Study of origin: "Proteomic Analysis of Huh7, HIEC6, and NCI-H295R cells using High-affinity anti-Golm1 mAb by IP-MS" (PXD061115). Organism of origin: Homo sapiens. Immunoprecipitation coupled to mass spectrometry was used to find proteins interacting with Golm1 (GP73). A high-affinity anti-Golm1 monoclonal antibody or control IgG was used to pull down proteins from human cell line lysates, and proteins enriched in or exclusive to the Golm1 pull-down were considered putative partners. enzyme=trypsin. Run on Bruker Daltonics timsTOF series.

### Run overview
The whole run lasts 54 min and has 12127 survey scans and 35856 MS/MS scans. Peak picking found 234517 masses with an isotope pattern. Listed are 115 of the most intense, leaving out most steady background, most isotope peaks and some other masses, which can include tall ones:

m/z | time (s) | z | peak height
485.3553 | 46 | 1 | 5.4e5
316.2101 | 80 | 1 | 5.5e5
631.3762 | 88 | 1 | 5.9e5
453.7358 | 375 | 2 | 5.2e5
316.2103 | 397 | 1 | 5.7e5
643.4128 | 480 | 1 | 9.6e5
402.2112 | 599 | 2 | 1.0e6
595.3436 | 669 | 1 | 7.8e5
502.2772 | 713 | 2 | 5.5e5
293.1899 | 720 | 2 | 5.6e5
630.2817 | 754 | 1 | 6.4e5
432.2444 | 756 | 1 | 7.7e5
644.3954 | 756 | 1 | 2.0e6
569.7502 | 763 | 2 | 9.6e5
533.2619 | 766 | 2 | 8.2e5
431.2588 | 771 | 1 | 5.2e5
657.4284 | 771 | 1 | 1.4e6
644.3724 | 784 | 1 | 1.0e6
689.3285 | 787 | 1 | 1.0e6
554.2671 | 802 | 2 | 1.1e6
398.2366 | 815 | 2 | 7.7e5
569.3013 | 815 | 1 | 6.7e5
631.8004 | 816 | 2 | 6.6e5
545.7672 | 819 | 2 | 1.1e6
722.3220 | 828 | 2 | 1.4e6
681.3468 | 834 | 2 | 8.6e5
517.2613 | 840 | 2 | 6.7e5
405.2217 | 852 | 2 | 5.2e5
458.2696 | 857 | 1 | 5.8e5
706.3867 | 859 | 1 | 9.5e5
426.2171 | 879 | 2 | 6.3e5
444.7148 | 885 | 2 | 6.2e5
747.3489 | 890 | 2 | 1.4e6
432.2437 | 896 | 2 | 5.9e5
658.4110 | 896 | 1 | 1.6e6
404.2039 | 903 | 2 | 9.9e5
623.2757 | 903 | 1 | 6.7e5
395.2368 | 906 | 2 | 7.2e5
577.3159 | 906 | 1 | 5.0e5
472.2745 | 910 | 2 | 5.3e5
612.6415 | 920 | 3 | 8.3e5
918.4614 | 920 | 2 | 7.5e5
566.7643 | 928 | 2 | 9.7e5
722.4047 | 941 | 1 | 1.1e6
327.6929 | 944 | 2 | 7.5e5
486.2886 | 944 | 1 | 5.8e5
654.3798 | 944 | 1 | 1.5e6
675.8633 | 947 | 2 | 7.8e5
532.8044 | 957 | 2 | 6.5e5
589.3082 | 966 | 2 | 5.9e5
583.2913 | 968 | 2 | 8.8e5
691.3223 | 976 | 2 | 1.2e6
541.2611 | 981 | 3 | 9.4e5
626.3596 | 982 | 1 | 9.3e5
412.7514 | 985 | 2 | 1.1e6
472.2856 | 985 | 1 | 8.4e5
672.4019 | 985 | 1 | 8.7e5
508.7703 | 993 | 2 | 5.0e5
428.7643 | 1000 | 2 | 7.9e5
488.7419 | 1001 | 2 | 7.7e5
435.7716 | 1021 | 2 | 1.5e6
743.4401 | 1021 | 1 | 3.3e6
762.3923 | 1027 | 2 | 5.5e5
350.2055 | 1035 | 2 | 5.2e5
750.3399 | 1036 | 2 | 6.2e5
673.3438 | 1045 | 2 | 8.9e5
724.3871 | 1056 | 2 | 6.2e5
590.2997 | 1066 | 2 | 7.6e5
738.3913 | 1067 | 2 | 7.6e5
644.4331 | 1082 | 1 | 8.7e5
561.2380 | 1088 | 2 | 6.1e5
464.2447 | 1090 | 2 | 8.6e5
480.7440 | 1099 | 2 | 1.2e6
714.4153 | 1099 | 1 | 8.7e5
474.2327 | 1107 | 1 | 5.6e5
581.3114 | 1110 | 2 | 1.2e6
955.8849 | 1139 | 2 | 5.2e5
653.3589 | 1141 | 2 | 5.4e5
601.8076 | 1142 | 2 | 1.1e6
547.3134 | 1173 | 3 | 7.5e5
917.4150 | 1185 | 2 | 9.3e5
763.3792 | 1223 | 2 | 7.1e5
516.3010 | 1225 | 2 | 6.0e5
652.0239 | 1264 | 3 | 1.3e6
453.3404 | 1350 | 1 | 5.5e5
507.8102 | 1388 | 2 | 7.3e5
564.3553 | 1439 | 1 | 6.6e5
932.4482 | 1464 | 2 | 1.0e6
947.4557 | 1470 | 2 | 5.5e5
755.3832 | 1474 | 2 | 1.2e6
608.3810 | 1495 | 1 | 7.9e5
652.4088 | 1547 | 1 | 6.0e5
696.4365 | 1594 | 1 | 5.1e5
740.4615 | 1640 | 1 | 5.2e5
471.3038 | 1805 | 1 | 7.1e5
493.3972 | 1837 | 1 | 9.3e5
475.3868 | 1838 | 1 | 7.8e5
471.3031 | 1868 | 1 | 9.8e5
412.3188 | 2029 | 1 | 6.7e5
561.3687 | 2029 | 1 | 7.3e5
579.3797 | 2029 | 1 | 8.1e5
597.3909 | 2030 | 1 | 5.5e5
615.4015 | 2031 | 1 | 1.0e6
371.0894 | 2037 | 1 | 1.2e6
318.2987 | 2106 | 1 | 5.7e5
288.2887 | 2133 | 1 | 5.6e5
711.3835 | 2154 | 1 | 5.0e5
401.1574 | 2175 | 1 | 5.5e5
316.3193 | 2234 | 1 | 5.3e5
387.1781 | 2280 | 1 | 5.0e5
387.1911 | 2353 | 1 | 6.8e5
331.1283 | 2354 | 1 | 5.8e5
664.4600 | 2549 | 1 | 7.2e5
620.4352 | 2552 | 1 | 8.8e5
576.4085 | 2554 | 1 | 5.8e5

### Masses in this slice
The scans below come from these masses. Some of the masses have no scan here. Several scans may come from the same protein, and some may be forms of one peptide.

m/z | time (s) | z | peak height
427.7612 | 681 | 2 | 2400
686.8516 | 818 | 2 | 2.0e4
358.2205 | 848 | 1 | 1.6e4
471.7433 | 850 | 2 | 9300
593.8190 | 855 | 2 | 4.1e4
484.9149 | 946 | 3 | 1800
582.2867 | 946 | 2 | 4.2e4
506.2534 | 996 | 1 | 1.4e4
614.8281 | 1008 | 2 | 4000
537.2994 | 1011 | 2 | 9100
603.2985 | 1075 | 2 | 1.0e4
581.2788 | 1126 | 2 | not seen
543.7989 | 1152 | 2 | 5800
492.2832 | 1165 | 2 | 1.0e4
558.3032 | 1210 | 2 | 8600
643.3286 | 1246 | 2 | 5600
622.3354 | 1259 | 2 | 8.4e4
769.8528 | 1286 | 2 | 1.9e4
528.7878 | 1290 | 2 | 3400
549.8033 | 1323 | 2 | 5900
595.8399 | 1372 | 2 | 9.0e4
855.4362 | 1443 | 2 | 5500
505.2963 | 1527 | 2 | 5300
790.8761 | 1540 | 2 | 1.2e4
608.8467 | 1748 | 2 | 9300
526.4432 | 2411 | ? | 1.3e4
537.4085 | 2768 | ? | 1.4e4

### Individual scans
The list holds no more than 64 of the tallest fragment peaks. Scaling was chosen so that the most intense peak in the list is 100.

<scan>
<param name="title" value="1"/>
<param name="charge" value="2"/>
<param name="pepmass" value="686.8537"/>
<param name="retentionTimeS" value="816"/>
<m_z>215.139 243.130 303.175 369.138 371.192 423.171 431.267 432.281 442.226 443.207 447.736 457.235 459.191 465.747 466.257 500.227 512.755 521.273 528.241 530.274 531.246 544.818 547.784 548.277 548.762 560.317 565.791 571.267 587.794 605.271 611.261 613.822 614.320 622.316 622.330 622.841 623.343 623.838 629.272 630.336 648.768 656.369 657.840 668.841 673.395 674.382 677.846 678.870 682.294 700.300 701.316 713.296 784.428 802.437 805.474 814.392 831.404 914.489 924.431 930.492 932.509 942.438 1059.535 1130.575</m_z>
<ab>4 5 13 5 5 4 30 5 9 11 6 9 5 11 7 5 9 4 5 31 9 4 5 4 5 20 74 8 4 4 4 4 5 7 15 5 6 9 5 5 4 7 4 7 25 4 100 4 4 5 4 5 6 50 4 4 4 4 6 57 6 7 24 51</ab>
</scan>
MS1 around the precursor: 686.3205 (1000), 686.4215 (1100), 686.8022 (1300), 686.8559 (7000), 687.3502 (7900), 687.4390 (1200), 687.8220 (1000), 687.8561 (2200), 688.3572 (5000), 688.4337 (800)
Identified fragments: y2 303.175; y3 431.267; y4 560.317; y5 673.395; y6 802.437; y7 930.492; y7++ 465.747; y8 1059.535; y8++ 530.274; y9 1130.575; y9++ 565.791; y10++ 622.330; b2 243.130; b4 443.207; b5 571.267; b6 700.300; b8 942.438; y5-NH3 656.369; y6-H2O 784.428; y7-NH3++ 457.235; y8-H2O++ 521.273; y10-NH3++ 613.822; b6-H2O 682.294; b8-H2O 924.431; a2 215.139; precursor-H2O++ 677.846; internal QEL 371.192; internal LAEQ 442.226; y10-NH3++ M+1 614.320
Potential peptides: {"ELAEQELEKQR": "confident, 99%"}

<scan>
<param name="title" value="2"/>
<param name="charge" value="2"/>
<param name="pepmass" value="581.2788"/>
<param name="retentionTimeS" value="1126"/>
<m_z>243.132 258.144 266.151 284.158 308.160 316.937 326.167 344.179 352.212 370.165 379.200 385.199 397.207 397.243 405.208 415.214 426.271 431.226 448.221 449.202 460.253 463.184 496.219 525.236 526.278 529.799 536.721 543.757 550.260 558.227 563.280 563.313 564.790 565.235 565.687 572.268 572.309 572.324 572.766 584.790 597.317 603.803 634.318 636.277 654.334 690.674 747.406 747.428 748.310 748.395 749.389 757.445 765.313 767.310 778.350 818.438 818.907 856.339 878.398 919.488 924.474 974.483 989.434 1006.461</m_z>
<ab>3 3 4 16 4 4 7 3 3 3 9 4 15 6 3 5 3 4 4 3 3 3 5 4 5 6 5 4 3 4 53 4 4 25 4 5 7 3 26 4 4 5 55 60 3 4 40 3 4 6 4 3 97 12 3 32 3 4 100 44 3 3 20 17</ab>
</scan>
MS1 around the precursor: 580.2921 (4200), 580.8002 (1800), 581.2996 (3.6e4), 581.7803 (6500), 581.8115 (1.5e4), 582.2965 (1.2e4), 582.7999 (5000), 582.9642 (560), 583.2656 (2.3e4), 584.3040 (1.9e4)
Identified fragments: y3 405.208; y4 565.235; y5 636.277; y6 765.313; y7 878.398; y8 1006.461; b2 284.158; b3 397.243; b4 526.278; b5 597.317; y8-NH3 989.434; b2-H2O 266.151; precursor-H2O++ 572.268; precursor-NH3++ 572.766; internal LE 243.132
Potential peptides: {"[Acetyl]-LQLEAC[Carbamidomethyl]ETR": "probable, 85%"}

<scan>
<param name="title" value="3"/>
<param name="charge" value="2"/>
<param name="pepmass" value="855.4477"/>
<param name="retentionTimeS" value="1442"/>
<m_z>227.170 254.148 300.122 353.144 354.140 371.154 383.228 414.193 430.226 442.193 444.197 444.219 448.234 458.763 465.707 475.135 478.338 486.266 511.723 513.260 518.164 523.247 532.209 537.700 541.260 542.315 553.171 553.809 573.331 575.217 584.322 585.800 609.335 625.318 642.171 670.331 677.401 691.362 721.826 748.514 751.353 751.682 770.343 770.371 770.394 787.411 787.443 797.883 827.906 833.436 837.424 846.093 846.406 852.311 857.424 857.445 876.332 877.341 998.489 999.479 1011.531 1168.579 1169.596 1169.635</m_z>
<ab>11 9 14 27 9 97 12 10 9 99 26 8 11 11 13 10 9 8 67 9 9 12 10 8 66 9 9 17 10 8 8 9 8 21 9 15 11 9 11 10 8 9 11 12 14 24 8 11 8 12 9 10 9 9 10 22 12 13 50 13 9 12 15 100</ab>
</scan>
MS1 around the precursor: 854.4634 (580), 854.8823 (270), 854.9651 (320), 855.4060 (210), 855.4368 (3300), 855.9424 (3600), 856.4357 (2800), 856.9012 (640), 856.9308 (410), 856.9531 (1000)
Identified fragments: y4 448.234; y7 787.411; y11 1169.635; b3 371.154; b4 442.193; b5 541.260; y4-H2O 430.226; y7-NH3 770.394; b3-H2O 353.144; b5-H2O 523.247; a4 414.193; a5 513.260; internal PATL 383.228
Potential peptides: {"[Acetyl]-EAQAVPATLPELEATK": "possible, 40%"}

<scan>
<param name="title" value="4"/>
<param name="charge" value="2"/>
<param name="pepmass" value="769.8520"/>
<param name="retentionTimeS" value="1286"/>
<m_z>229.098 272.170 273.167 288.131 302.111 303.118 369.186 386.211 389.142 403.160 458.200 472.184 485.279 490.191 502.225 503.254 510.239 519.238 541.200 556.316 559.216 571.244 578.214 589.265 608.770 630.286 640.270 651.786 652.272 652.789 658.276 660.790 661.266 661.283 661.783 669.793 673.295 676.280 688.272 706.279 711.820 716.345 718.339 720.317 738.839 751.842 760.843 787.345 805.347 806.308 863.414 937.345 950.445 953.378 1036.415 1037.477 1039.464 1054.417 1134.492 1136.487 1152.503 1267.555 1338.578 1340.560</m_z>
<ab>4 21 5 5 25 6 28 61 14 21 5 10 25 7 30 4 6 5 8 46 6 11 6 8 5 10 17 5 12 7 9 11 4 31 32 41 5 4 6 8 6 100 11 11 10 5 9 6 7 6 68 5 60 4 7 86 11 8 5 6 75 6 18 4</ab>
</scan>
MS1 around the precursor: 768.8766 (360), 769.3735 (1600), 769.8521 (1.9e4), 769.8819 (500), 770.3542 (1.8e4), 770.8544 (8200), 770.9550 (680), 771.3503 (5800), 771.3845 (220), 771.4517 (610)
Identified fragments: y2 272.170; y3 386.211; y4 485.279; y5 556.316; y6 716.345; y7 863.414; y8 950.445; y9 1037.477; y9++ 519.238; y10 1152.503; y11 1338.578; y11++ 669.793; y12++ 720.317; b4 502.225; b6 676.280; b9 1054.417; y9-H2O++ 510.239; y10-H2O 1134.492; y11-H2O++ 660.790; y11-NH3++ 661.283; b3-H2O 369.186; b5-H2O 571.244; b6-H2O 658.276; b7-H2O 805.347; b9-H2O 1036.415; precursor-H2O++ 760.843; internal TW 288.131; internal WD 302.111; internal WDS 389.142; internal TWD 403.160; internal TWDS 490.191; y11-NH3++ M+1 661.783
Potential peptides: {"VTWDSSFC[Carbamidomethyl]AVNPR": "confident, 99%"}

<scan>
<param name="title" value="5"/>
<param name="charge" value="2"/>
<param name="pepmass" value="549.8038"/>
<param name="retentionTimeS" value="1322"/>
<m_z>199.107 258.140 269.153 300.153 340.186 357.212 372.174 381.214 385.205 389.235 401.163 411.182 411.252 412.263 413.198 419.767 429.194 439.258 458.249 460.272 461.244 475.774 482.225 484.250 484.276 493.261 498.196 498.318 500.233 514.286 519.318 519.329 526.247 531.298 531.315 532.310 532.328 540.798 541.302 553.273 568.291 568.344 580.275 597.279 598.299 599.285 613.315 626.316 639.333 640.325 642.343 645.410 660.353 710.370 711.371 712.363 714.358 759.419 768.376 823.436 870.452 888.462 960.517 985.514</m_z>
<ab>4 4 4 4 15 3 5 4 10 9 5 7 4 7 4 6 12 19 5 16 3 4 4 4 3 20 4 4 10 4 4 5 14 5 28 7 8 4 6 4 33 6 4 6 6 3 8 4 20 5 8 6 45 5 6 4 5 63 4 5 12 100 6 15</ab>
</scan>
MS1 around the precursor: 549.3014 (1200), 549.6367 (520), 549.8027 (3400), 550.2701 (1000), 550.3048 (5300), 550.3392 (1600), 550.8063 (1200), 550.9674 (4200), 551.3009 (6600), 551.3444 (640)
Identified fragments: none
Potential peptides: no peptide assigned

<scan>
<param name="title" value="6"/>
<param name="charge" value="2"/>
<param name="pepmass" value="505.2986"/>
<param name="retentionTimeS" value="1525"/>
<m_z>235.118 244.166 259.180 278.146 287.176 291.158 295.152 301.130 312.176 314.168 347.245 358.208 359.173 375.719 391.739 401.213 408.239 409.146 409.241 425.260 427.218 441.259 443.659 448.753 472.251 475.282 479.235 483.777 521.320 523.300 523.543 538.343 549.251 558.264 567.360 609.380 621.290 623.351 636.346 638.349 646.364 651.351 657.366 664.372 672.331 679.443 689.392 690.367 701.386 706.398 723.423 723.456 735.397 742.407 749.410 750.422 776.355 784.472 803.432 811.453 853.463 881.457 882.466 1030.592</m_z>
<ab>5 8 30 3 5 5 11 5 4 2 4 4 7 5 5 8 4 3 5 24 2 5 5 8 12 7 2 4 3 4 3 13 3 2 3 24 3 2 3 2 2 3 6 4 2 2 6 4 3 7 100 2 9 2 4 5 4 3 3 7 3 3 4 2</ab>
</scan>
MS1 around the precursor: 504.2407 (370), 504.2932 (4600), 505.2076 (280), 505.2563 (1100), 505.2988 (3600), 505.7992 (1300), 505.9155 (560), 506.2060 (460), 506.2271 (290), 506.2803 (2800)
Identified fragments: y2 312.176; y3 425.260; y4 538.343; y5 609.380; y6 723.423; b2 287.176; b3 401.213; b4 472.251; y2-NH3 295.152; y4-NH3 521.320; y6-NH3 706.398; y7-NH3 853.463; b7-H2O++ 409.241; a2 259.180
Potential peptides: {"[Delta:H(2)C(2)]-LFNAIIHR": "probable, 85%"}

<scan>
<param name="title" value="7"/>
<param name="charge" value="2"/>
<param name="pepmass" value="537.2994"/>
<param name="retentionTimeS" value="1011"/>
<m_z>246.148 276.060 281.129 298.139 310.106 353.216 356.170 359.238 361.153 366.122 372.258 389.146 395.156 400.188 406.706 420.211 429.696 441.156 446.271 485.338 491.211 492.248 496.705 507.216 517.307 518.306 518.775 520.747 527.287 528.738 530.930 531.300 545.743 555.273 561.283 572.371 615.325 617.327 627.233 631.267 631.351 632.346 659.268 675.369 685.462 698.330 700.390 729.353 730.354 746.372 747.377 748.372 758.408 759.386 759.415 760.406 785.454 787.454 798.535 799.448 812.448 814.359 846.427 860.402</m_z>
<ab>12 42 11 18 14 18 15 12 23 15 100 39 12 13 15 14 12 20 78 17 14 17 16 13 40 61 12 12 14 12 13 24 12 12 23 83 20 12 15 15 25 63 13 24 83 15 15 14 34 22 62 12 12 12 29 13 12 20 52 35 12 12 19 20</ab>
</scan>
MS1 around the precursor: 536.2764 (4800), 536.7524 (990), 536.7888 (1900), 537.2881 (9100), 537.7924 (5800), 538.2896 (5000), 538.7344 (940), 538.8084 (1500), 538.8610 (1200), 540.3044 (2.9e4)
Identified fragments: y3 372.258; y4 485.338; y5 572.371; y6 685.462; y7 798.535; b2 276.060; b3 389.146; a3 361.153
Potential peptides: {"C[Carbamidomethyl]DLISIPKK": "confident, 99%"}

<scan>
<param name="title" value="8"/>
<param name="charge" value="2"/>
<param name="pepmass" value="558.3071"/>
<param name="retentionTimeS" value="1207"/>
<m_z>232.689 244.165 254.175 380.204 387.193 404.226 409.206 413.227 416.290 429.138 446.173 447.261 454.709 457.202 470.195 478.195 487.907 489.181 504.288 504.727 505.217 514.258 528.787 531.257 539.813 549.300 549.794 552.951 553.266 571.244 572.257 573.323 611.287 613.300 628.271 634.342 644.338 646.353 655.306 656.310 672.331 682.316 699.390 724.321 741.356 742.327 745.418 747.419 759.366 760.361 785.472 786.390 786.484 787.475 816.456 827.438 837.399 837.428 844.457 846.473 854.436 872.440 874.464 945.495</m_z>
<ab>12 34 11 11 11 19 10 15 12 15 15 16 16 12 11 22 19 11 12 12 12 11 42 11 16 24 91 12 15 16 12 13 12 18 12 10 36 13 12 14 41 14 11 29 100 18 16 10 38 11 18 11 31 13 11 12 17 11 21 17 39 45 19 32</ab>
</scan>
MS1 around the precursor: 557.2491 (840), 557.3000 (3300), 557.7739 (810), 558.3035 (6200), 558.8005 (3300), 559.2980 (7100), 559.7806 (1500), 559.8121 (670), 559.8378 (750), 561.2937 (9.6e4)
Identified fragments: y2 244.165; y7 785.472; y8 945.495; b3 446.173; b5 672.331; b6 759.366; b7 872.440; b3-NH3 429.138; b5-NH3 655.306; b6-H2O 741.356; b6-NH3 742.327; b7-H2O 854.436; a5 644.338; a7 844.457; precursor-H2O++ 549.300; precursor-NH3++ 549.794
Potential peptides: {"[Acetyl]-KC[Carbamidomethyl]DLISIPK": "probable, 90%"}

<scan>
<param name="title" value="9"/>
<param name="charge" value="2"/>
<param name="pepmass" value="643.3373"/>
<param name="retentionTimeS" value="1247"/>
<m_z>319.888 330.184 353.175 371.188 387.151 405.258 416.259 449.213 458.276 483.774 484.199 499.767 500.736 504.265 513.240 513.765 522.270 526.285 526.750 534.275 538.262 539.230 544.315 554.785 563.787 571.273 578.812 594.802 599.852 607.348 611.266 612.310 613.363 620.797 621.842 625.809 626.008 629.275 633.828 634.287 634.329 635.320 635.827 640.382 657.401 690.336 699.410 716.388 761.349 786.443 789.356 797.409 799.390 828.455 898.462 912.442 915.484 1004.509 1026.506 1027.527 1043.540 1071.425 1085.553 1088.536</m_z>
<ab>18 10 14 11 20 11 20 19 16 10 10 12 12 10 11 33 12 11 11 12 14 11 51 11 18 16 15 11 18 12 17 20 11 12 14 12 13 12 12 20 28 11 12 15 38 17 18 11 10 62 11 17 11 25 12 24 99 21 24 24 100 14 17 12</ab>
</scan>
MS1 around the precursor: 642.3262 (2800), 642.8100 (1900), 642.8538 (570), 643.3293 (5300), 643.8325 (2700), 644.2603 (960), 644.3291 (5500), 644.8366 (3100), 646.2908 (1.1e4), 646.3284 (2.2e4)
Identified fragments: y3 416.259; y4 544.315; y5 657.401; y6 786.443; y7 915.484; y8 1043.540; y8++ 522.270; y9++ 578.812; b3 371.188; b5 629.275; y7-NH3 898.462; y8-NH3 1026.506; y8-NH3++ 513.765; b3-H2O 353.175; b5-H2O 611.266; precursor-H2O++ 634.329; internal QEE 387.151
Potential peptides: {"[Acetyl]-SIQEELQQLR": "likely, 75%"}

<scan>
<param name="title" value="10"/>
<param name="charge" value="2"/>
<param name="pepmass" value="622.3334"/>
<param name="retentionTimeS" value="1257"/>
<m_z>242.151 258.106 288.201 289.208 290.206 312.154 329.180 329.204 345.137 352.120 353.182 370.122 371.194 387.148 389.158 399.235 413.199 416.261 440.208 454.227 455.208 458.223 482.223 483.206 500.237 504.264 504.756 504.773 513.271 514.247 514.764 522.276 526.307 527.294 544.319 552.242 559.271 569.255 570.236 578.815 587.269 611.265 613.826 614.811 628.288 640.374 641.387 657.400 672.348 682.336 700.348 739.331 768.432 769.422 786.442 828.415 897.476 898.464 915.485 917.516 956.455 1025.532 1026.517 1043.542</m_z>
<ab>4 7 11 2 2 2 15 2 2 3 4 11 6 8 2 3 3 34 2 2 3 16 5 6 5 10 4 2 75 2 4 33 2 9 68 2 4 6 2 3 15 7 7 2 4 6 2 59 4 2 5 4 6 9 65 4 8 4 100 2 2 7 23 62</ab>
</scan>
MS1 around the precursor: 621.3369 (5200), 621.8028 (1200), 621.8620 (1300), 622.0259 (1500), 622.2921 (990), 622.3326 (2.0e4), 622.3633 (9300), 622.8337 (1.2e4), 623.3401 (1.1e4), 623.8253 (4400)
Identified fragments: y2 288.201; y3 416.261; y4 544.319; y5 657.400; y5++ 329.204; y6 786.442; y7 915.485; y8 1043.542; y8++ 522.276; y9++ 578.815; b3 329.180; b4 458.223; b5 587.269; b6 700.348; b8 956.455; y3-NH3 399.235; y4-H2O 526.307; y4-NH3 527.294; y5-NH3 640.374; y6-H2O 768.432; y6-NH3 769.422; y7-H2O 897.476; y7-NH3 898.464; y8-H2O 1025.532; y8-NH3 1026.517; y8-H2O++ 513.271; b3-NH3 312.154; b4-H2O 440.208; b5-H2O 569.255; b5-NH3 570.236; b6-H2O 682.336; a5 559.271; a6 672.348; precursor-NH3++ 613.826; internal IQ 242.151; internal QE 258.106; internal QEE 387.148
Potential peptides: {"SIQEELQQLR": "confident, 99%"}

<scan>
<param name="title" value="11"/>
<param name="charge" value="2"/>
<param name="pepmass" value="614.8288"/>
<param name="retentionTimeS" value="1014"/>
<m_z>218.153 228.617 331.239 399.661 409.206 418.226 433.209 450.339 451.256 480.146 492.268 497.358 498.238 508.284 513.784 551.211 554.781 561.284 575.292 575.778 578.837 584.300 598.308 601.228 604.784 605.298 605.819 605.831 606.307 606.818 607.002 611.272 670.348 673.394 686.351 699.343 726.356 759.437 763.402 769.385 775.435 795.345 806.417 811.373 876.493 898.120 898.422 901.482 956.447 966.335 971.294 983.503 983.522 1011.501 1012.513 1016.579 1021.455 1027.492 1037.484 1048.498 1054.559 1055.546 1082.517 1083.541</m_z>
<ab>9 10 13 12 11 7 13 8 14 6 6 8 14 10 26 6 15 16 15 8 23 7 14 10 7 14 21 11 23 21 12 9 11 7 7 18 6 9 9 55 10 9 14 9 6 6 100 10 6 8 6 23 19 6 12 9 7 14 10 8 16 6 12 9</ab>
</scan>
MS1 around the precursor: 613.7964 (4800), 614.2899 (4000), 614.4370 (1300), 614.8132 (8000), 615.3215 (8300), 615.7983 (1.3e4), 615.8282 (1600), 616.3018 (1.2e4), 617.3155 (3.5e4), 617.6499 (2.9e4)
Identified fragments: none
Potential peptides: unidentified

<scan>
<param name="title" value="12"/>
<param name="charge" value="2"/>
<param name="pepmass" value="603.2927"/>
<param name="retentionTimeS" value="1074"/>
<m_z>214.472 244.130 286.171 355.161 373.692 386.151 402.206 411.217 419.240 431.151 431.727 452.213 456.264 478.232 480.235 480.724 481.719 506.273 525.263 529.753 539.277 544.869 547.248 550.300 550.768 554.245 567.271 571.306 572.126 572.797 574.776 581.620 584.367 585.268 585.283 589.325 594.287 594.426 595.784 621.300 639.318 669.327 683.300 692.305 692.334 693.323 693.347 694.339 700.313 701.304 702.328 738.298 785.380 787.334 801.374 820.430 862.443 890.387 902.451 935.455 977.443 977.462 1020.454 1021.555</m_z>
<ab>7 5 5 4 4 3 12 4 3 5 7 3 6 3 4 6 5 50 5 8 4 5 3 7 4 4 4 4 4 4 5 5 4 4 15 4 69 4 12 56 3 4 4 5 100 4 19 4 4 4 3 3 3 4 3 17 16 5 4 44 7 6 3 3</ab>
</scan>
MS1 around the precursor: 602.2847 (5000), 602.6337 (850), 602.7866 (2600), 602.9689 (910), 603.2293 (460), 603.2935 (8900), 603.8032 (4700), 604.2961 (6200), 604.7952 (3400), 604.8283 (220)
Identified fragments: y3 419.240; y4 506.273; y5 621.300; y6 692.334; y7 820.430; y8 935.455; b3 386.151; b5 585.283; b6 700.313; b7 787.334; y7-NH3++ 402.206; b5-H2O 567.271; precursor-H2O++ 594.287; internal DK 244.130
Potential peptides: {"[Acetyl]-DLDKADSMIR": "possible, 55%"}

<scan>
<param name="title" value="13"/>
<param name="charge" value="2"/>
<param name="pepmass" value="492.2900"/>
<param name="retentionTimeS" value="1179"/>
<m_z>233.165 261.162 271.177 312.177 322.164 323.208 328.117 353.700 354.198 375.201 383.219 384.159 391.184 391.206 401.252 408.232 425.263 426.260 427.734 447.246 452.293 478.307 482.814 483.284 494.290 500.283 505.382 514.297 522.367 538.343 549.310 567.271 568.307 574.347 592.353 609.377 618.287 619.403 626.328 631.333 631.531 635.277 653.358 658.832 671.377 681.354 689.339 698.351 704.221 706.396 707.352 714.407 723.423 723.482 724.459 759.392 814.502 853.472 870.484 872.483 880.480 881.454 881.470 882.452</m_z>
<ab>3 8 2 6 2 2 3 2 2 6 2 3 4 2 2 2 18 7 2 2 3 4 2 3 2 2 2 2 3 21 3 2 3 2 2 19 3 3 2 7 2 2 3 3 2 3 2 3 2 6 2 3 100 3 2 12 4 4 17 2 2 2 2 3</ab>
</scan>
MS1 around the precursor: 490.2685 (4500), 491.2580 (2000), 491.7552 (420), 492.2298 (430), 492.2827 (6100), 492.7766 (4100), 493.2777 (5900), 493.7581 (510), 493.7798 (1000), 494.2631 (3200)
Relative to scan 6, the neutral mass is about 26.02 Da lighter. Recurring here: scan 6's y2, y3, y4, y5 and y6. Shifted by that mass: that scan's b2 to 261.162, b3 to 375.201.
Identified fragments: y2 312.177; y3 425.263; y4 538.343; y5 609.377; y6 723.423; y7 870.484; b2 261.162; b3 375.201; y3-NH3 408.232; y5-NH3 592.353; y6-NH3 706.396; y6-NH3++ 353.700; y7-NH3 853.472; a2 233.165; precursor-H2O++ 483.284
Potential peptides: {"LFNAIIHR": "confident, 99%"}

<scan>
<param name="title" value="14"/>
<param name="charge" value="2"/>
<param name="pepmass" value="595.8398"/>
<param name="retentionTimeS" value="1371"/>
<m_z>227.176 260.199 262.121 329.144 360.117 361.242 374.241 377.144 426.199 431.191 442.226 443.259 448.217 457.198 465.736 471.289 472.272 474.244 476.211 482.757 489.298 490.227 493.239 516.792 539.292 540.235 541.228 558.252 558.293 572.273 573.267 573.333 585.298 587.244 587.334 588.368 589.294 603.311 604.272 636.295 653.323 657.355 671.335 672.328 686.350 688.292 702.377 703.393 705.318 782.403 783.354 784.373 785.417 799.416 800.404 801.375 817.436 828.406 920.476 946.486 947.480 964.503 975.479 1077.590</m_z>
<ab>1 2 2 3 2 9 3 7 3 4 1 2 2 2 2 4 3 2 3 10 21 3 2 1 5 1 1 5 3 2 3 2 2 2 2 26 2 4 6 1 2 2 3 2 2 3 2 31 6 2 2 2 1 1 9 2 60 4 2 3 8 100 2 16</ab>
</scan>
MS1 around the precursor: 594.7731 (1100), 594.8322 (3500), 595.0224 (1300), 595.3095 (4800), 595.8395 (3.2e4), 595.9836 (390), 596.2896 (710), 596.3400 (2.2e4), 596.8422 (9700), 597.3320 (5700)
Identified fragments: y2 260.199; y3 361.242; y4 489.298; y5 588.368; y6 703.393; y7 817.436; y8 964.503; y8++ 482.757; y9 1077.590; y9++ 539.292; b2 227.176; b3 374.241; b5 603.311; b6 702.377; y4-H2O 471.289; y4-NH3 472.272; y7-NH3 800.404; y8-H2O 946.486; y8-NH3 947.480; y8-NH3++ 474.244; b5-H2O 585.298; internal NDV 329.144; internal FND 377.144; internal NDVQ 457.198; internal FNDV 476.211; internal LFND 490.227
Potential peptides: {"LLFNDVQTLK": "confident, 99%"}

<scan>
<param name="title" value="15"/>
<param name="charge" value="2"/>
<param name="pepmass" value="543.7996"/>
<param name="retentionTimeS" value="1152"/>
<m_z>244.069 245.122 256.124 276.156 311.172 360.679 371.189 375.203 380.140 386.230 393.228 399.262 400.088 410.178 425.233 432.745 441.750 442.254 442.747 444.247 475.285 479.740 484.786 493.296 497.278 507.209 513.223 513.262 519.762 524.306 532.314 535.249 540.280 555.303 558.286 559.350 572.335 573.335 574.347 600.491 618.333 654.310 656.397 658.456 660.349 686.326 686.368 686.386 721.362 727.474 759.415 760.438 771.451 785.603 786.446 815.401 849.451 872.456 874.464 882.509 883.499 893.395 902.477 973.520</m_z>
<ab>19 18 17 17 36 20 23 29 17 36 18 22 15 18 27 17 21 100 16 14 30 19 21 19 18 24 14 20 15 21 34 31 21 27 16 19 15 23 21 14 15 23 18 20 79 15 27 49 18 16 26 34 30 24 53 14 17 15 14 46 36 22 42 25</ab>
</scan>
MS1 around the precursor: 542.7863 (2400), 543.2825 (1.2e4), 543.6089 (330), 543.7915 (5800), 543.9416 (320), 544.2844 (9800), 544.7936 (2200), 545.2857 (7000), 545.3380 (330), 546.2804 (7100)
Identified fragments: y4 475.285; y5 572.335; y6 686.386; y7++ 393.228; y8 882.509; y8++ 441.750; y5-NH3 555.303; y8-H2O++ 432.745
Potential peptides: {"GFPVNPNTLK": "likely, 80%"}

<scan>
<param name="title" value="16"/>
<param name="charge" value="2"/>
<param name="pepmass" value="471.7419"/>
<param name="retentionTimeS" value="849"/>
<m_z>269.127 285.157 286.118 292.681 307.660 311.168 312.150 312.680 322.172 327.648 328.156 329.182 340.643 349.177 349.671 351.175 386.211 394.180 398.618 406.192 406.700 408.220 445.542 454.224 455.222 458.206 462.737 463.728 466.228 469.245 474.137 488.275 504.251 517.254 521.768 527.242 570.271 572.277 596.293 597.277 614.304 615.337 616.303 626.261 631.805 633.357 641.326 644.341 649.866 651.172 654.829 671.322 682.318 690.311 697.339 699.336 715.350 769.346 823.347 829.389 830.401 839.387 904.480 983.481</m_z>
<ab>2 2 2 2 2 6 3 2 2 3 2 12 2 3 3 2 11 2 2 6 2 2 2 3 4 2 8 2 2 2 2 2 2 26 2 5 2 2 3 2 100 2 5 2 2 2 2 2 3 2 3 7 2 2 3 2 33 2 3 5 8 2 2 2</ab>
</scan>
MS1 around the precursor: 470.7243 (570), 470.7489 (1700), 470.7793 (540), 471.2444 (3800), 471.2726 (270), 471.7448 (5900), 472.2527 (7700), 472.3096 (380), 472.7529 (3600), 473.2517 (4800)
Identified fragments: y4 386.211; y5 517.254; y6++ 307.660; y7 715.350; y8 829.389; b3 329.182; b6 614.304; y7-H2O 697.339; y7-H2O++ 349.177; y7-NH3++ 349.671; y8-H2O++ 406.192; b3-H2O 311.168; b3-NH3 312.150; b4-H2O 408.220; b6-H2O 596.293; b6-NH3 597.277; precursor-H2O++ 462.737
Potential peptides: {"LNTPMGPGR": "confident, 99%"}

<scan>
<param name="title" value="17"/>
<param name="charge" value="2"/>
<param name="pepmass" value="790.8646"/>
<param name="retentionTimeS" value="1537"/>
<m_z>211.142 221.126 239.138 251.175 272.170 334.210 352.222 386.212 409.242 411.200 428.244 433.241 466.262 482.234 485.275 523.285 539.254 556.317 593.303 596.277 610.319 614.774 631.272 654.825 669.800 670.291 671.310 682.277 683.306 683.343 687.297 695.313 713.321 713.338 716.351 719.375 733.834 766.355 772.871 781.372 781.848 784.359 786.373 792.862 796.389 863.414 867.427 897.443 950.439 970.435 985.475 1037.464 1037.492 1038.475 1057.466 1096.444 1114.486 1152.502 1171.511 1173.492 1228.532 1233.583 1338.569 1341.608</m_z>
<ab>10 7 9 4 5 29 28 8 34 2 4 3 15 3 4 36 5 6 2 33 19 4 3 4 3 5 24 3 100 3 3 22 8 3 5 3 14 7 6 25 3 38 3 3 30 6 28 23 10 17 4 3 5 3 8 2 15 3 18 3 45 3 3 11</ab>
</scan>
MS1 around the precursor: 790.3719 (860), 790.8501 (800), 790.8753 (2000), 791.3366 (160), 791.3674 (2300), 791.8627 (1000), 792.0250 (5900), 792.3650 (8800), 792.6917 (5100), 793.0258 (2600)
Identified fragments: y2 272.170; y3 386.212; y4 485.275; y5 556.317; y6 716.351; y7 863.414; y8 950.439; y9 1037.492; y10 1152.502; y11 1338.569; y11++ 669.800; b5 631.272; b9 1096.444; b3-H2O 411.200; precursor-H2O++ 781.848
Potential peptides: {"[Acetyl]-VTWDSSFC[Carbamidomethyl]AVNPR": "possible, 40%"}

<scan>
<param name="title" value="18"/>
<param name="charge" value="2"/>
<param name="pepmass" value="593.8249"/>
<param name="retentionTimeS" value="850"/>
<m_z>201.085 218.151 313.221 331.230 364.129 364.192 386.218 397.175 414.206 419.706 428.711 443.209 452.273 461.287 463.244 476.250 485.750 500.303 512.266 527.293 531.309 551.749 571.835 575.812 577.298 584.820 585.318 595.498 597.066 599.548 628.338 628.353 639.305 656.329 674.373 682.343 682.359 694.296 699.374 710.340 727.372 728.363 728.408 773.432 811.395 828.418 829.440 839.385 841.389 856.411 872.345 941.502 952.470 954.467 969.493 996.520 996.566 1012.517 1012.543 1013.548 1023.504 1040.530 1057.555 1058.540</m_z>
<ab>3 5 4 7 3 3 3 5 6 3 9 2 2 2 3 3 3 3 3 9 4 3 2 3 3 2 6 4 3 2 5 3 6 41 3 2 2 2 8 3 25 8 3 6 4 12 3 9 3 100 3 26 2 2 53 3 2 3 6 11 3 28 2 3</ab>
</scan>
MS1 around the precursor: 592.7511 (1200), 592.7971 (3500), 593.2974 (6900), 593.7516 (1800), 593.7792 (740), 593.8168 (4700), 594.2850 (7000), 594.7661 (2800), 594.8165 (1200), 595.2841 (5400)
Identified fragments: y2 218.151; y3 331.230; y5 531.309; y7 773.432; b3 414.206; b4 527.293; b5 656.329; b6 727.372; b6++ 364.192; b7 856.411; b7++ 428.711; b8 969.493; b9 1040.530; y3-H2O 313.221; y9-H2O 1012.543; b3-NH3 397.175; b5-NH3 639.305; b6-NH3 710.340; b7-NH3 839.385; b7-H2O++ 419.706; b8-NH3 952.470; b8-H2O++ 476.250; b9-NH3 1023.504; b9-NH3++ 512.266; a3 386.218; a5 628.338; a6 699.374; a7 828.418; a8 941.502; precursor-H2O++ 584.820; precursor-NH3++ 585.318; internal EA 201.085; internal ELEA 443.209
Potential peptides: {"RQELEAELAK": "confident, 99%"}

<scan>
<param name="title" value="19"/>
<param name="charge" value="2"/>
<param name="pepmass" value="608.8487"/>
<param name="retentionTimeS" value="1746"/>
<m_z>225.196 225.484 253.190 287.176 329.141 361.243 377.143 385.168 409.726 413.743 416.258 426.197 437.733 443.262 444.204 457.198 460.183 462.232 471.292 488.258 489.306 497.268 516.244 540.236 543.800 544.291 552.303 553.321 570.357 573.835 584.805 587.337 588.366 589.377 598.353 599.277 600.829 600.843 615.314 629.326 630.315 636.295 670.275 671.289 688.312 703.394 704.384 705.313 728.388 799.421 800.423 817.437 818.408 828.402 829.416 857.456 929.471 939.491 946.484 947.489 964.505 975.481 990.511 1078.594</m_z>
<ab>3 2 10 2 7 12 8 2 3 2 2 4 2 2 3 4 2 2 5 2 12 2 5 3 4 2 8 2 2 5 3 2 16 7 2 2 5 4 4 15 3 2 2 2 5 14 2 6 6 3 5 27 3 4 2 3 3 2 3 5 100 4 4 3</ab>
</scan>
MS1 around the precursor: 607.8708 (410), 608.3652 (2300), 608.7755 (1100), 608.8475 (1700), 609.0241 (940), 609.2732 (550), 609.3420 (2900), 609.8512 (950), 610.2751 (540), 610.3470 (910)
Compared with scan 14, the neutral mass is about 26.02 Da heavier. Shared peaks include scan 14's y3, y4, y5, y6, y7 and y8. Shifted by that mass: that scan's b2 to 253.190, b5 to 629.326, b6 to 728.388.
Identified fragments: y3 361.243; y4 489.306; y5 588.366; y6 703.394; y7 817.437; y8 964.505; b2 253.190; b5 629.326; b6 728.388; y4-H2O 471.292; y5-H2O 570.357; y7-H2O 799.421; b4-NH3 497.268; b8-H2O 939.491; a2 225.196; internal NDV 329.141; internal FND 377.143; internal DVQT 444.204; internal NDVQ 457.198
Potential peptides: {"[Delta:H(2)C(2)]-LLFNDVQTLK": "likely, 80%"}

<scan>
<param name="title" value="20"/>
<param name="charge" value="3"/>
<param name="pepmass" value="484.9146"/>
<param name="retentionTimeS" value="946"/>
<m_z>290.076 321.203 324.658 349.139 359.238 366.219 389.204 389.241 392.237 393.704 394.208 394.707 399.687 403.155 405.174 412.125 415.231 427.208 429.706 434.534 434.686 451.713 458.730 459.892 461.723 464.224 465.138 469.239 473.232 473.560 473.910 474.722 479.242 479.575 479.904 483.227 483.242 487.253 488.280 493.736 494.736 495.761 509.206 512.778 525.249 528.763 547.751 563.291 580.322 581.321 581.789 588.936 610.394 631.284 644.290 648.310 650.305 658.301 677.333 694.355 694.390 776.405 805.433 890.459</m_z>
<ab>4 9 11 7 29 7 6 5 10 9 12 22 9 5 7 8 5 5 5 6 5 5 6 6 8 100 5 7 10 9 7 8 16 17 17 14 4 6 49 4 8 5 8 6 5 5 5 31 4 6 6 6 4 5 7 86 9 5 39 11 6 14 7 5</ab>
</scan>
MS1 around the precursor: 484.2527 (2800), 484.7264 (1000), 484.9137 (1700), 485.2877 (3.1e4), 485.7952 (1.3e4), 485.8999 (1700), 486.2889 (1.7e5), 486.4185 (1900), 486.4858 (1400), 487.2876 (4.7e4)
Identified fragments: y3 359.238; y4 488.280; y5 648.310; y5++ 324.658; y6 776.405; y7 890.459; b4 464.224; b5 563.291; b6 677.333; b7 805.433; b8++ 483.227; b9++ 547.751; y5-NH3 631.284; b7-H2O++ 394.208; b7-NH3++ 394.707; b8-NH3++ 474.722; precursor-NH3+++ 479.242; precursor-NH3+++ M+1 479.575
Potential peptides: {"RGLDVNKC[Carbamidomethyl]EIAR + a sodium ion in place of a proton (+21.982 Da) (site open)": "probable, 90%"}

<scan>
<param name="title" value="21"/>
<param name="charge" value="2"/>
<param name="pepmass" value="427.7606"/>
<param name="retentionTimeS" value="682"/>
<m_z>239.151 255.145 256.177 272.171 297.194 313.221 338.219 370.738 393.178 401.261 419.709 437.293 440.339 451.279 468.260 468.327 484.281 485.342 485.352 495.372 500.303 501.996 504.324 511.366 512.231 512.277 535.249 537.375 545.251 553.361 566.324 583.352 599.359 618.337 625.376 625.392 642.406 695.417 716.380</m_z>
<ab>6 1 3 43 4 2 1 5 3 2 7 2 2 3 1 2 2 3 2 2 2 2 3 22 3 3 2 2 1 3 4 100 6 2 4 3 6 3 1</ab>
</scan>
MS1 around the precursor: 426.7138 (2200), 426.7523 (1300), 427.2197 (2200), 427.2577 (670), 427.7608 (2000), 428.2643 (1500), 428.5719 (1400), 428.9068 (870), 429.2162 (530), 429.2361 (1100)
Identified fragments: y2 272.171; y5 599.359; b2 256.177; b4 468.327; b5 583.352; y2-NH3 255.145; b2-NH3 239.151; b3-NH3 338.219; b5-NH3 566.324
Potential peptides: {"VRVIDPR": "likely, 70%"}

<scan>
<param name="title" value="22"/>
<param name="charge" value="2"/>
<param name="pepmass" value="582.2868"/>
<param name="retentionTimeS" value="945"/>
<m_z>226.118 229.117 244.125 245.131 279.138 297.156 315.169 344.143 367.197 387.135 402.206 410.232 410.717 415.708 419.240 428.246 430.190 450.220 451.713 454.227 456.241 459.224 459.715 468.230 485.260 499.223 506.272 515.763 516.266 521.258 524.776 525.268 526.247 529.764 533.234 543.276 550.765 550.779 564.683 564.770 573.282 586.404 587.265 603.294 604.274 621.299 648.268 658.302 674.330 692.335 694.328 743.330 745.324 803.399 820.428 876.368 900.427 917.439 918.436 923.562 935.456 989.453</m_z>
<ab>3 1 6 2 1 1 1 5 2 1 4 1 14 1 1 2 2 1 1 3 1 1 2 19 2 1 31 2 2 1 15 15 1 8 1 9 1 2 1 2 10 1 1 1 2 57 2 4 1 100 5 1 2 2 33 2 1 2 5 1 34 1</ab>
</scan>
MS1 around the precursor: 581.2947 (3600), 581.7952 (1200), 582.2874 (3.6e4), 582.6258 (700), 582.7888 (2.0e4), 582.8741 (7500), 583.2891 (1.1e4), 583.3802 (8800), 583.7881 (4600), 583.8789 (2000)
Identified fragments: y3 419.240; y4 506.272; y5 621.299; y6 692.335; y7 820.428; y7++ 410.717; y8 935.456; y8++ 468.230; y9++ 524.776; b2 229.117; b3 344.143; b5 543.276; b6 658.302; b7 745.324; b8 876.368; b9 989.453; y5-H2O 603.294; y5-NH3 604.274; y6-H2O 674.330; y7-NH3 803.399; y7-NH3++ 402.206; y8-H2O 917.439; y8-NH3 918.436; y8-H2O++ 459.224; y8-NH3++ 459.715; y9-H2O++ 515.763; b4-H2O 454.227; b5-H2O 525.268; b5-NH3 526.247; precursor-H2O++ 573.282; internal MI 245.131; internal LDKA 428.246; internal DKAD 430.190; y9-H2O++ M+1 516.266
Potential peptides: {"DLDKADSMIR": "confident, 99%"}

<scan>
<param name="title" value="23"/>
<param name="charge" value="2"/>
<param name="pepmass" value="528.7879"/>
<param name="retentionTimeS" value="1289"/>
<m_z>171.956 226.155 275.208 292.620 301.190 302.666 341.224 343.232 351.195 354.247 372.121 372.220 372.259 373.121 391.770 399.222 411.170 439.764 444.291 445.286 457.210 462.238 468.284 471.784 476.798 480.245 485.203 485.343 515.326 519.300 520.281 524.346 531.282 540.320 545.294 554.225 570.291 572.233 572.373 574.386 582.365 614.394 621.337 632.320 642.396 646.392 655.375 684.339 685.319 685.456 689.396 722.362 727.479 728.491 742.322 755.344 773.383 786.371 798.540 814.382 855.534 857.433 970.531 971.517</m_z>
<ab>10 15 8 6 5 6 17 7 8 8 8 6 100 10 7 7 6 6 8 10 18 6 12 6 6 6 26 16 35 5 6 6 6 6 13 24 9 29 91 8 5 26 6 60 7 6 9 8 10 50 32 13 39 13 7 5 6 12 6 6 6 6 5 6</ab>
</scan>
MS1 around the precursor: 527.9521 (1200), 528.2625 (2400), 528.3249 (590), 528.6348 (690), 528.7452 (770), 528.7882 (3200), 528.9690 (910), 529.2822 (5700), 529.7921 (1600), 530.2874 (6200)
Compared with scan 7, this peptide measures about 17.02 Da lighter. Shared peaks include scan 7's y3, y4, y5, y6 and y7. Shifted by that mass: that scan's b3 to 372.121.
Identified fragments: y2 275.208; y3 372.259; y4 485.343; y5 572.373; y6 685.456; y6++ 343.232; y7 798.540; b3 372.121; b4 485.203; b5 572.233; b6 685.319; y3-H2O 354.247; b5-H2O 554.225; a4 457.210; precursor-NH3++ 520.281; internal PK 226.155
Potential peptides: {"C[Pyro-carbamidomethyl]DLISIPKK": "likely, 75%"}

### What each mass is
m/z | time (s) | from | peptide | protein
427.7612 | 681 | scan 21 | VRVIDPR (uncertain) | CORO1C, if the peptide is right
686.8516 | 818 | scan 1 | ELAEQELEKQR | PLEC
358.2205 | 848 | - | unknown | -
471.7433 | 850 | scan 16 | LNTPMGPGR | LGALS8
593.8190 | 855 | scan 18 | RQELEAELAK | PLEC
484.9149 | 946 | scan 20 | RGLDVNKC[Carbamidomethyl]EIAR with a sodium ion in place of a proton (+21.982 Da); the site is not settled | CORO1C
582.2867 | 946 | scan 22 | DLDKADSMIR | PLEC
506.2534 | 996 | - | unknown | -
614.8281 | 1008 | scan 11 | unknown | -
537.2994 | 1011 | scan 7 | C[Carbamidomethyl]DLISIPKK | CORO1C
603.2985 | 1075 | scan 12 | [Acetyl]-DLDKADSMIR (uncertain) | PLEC, if the peptide is right
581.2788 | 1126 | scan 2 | [Acetyl]-LQLEAC[Carbamidomethyl]ETR | PLEC
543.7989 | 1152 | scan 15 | GFPVNPNTLK (uncertain) | PHLDB2, if the peptide is right
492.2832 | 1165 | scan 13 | LFNAIIHR | PLEC
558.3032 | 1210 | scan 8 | [Acetyl]-KC[Carbamidomethyl]DLISIPK | CORO1C
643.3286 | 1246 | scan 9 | [Acetyl]-SIQEELQQLR (uncertain) | PLEC, if the peptide is right
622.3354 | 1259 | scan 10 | SIQEELQQLR | PLEC
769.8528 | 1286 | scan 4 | VTWDSSFC[Carbamidomethyl]AVNPR | CORO1C
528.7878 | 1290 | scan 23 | C[Pyro-carbamidomethyl]DLISIPKK (uncertain) | CORO1C, if the peptide is right
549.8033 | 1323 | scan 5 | unknown | -
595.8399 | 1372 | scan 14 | LLFNDVQTLK | PLEC
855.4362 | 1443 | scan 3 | [Acetyl]-EAQAVPATLPELEATK (only a guess) | PLEC, if the peptide is right
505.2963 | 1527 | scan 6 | [Delta:H(2)C(2)]-LFNAIIHR | PLEC
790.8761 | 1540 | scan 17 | [Acetyl]-VTWDSSFC[Carbamidomethyl]AVNPR (only a guess) | CORO1C, if the peptide is right
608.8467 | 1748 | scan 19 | [Delta:H(2)C(2)]-LLFNDVQTLK (uncertain) | PLEC, if the peptide is right
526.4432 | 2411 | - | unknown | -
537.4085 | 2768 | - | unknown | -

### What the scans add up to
- Scans 1, 2, 6, 10, 13, 14, 18 and 22: 7 peptides of Plectin (PLEC, Q15149). These scans cover residues 329-336, 578-597, 1131-1139, 1554-1563, 1825-1835 and 1887-1896 of its 4684 residues. Scans 3, 9, 12 and 19 may belong here too.
- Scans 4, 7, 8 and 20: 4 peptides of Coronin-1C (CORO1C, Q9ULV4). These scans cover residues 32-44, 323-334 and 419-428 of its 474 residues. Scans 17, 21 and 23 may belong here too.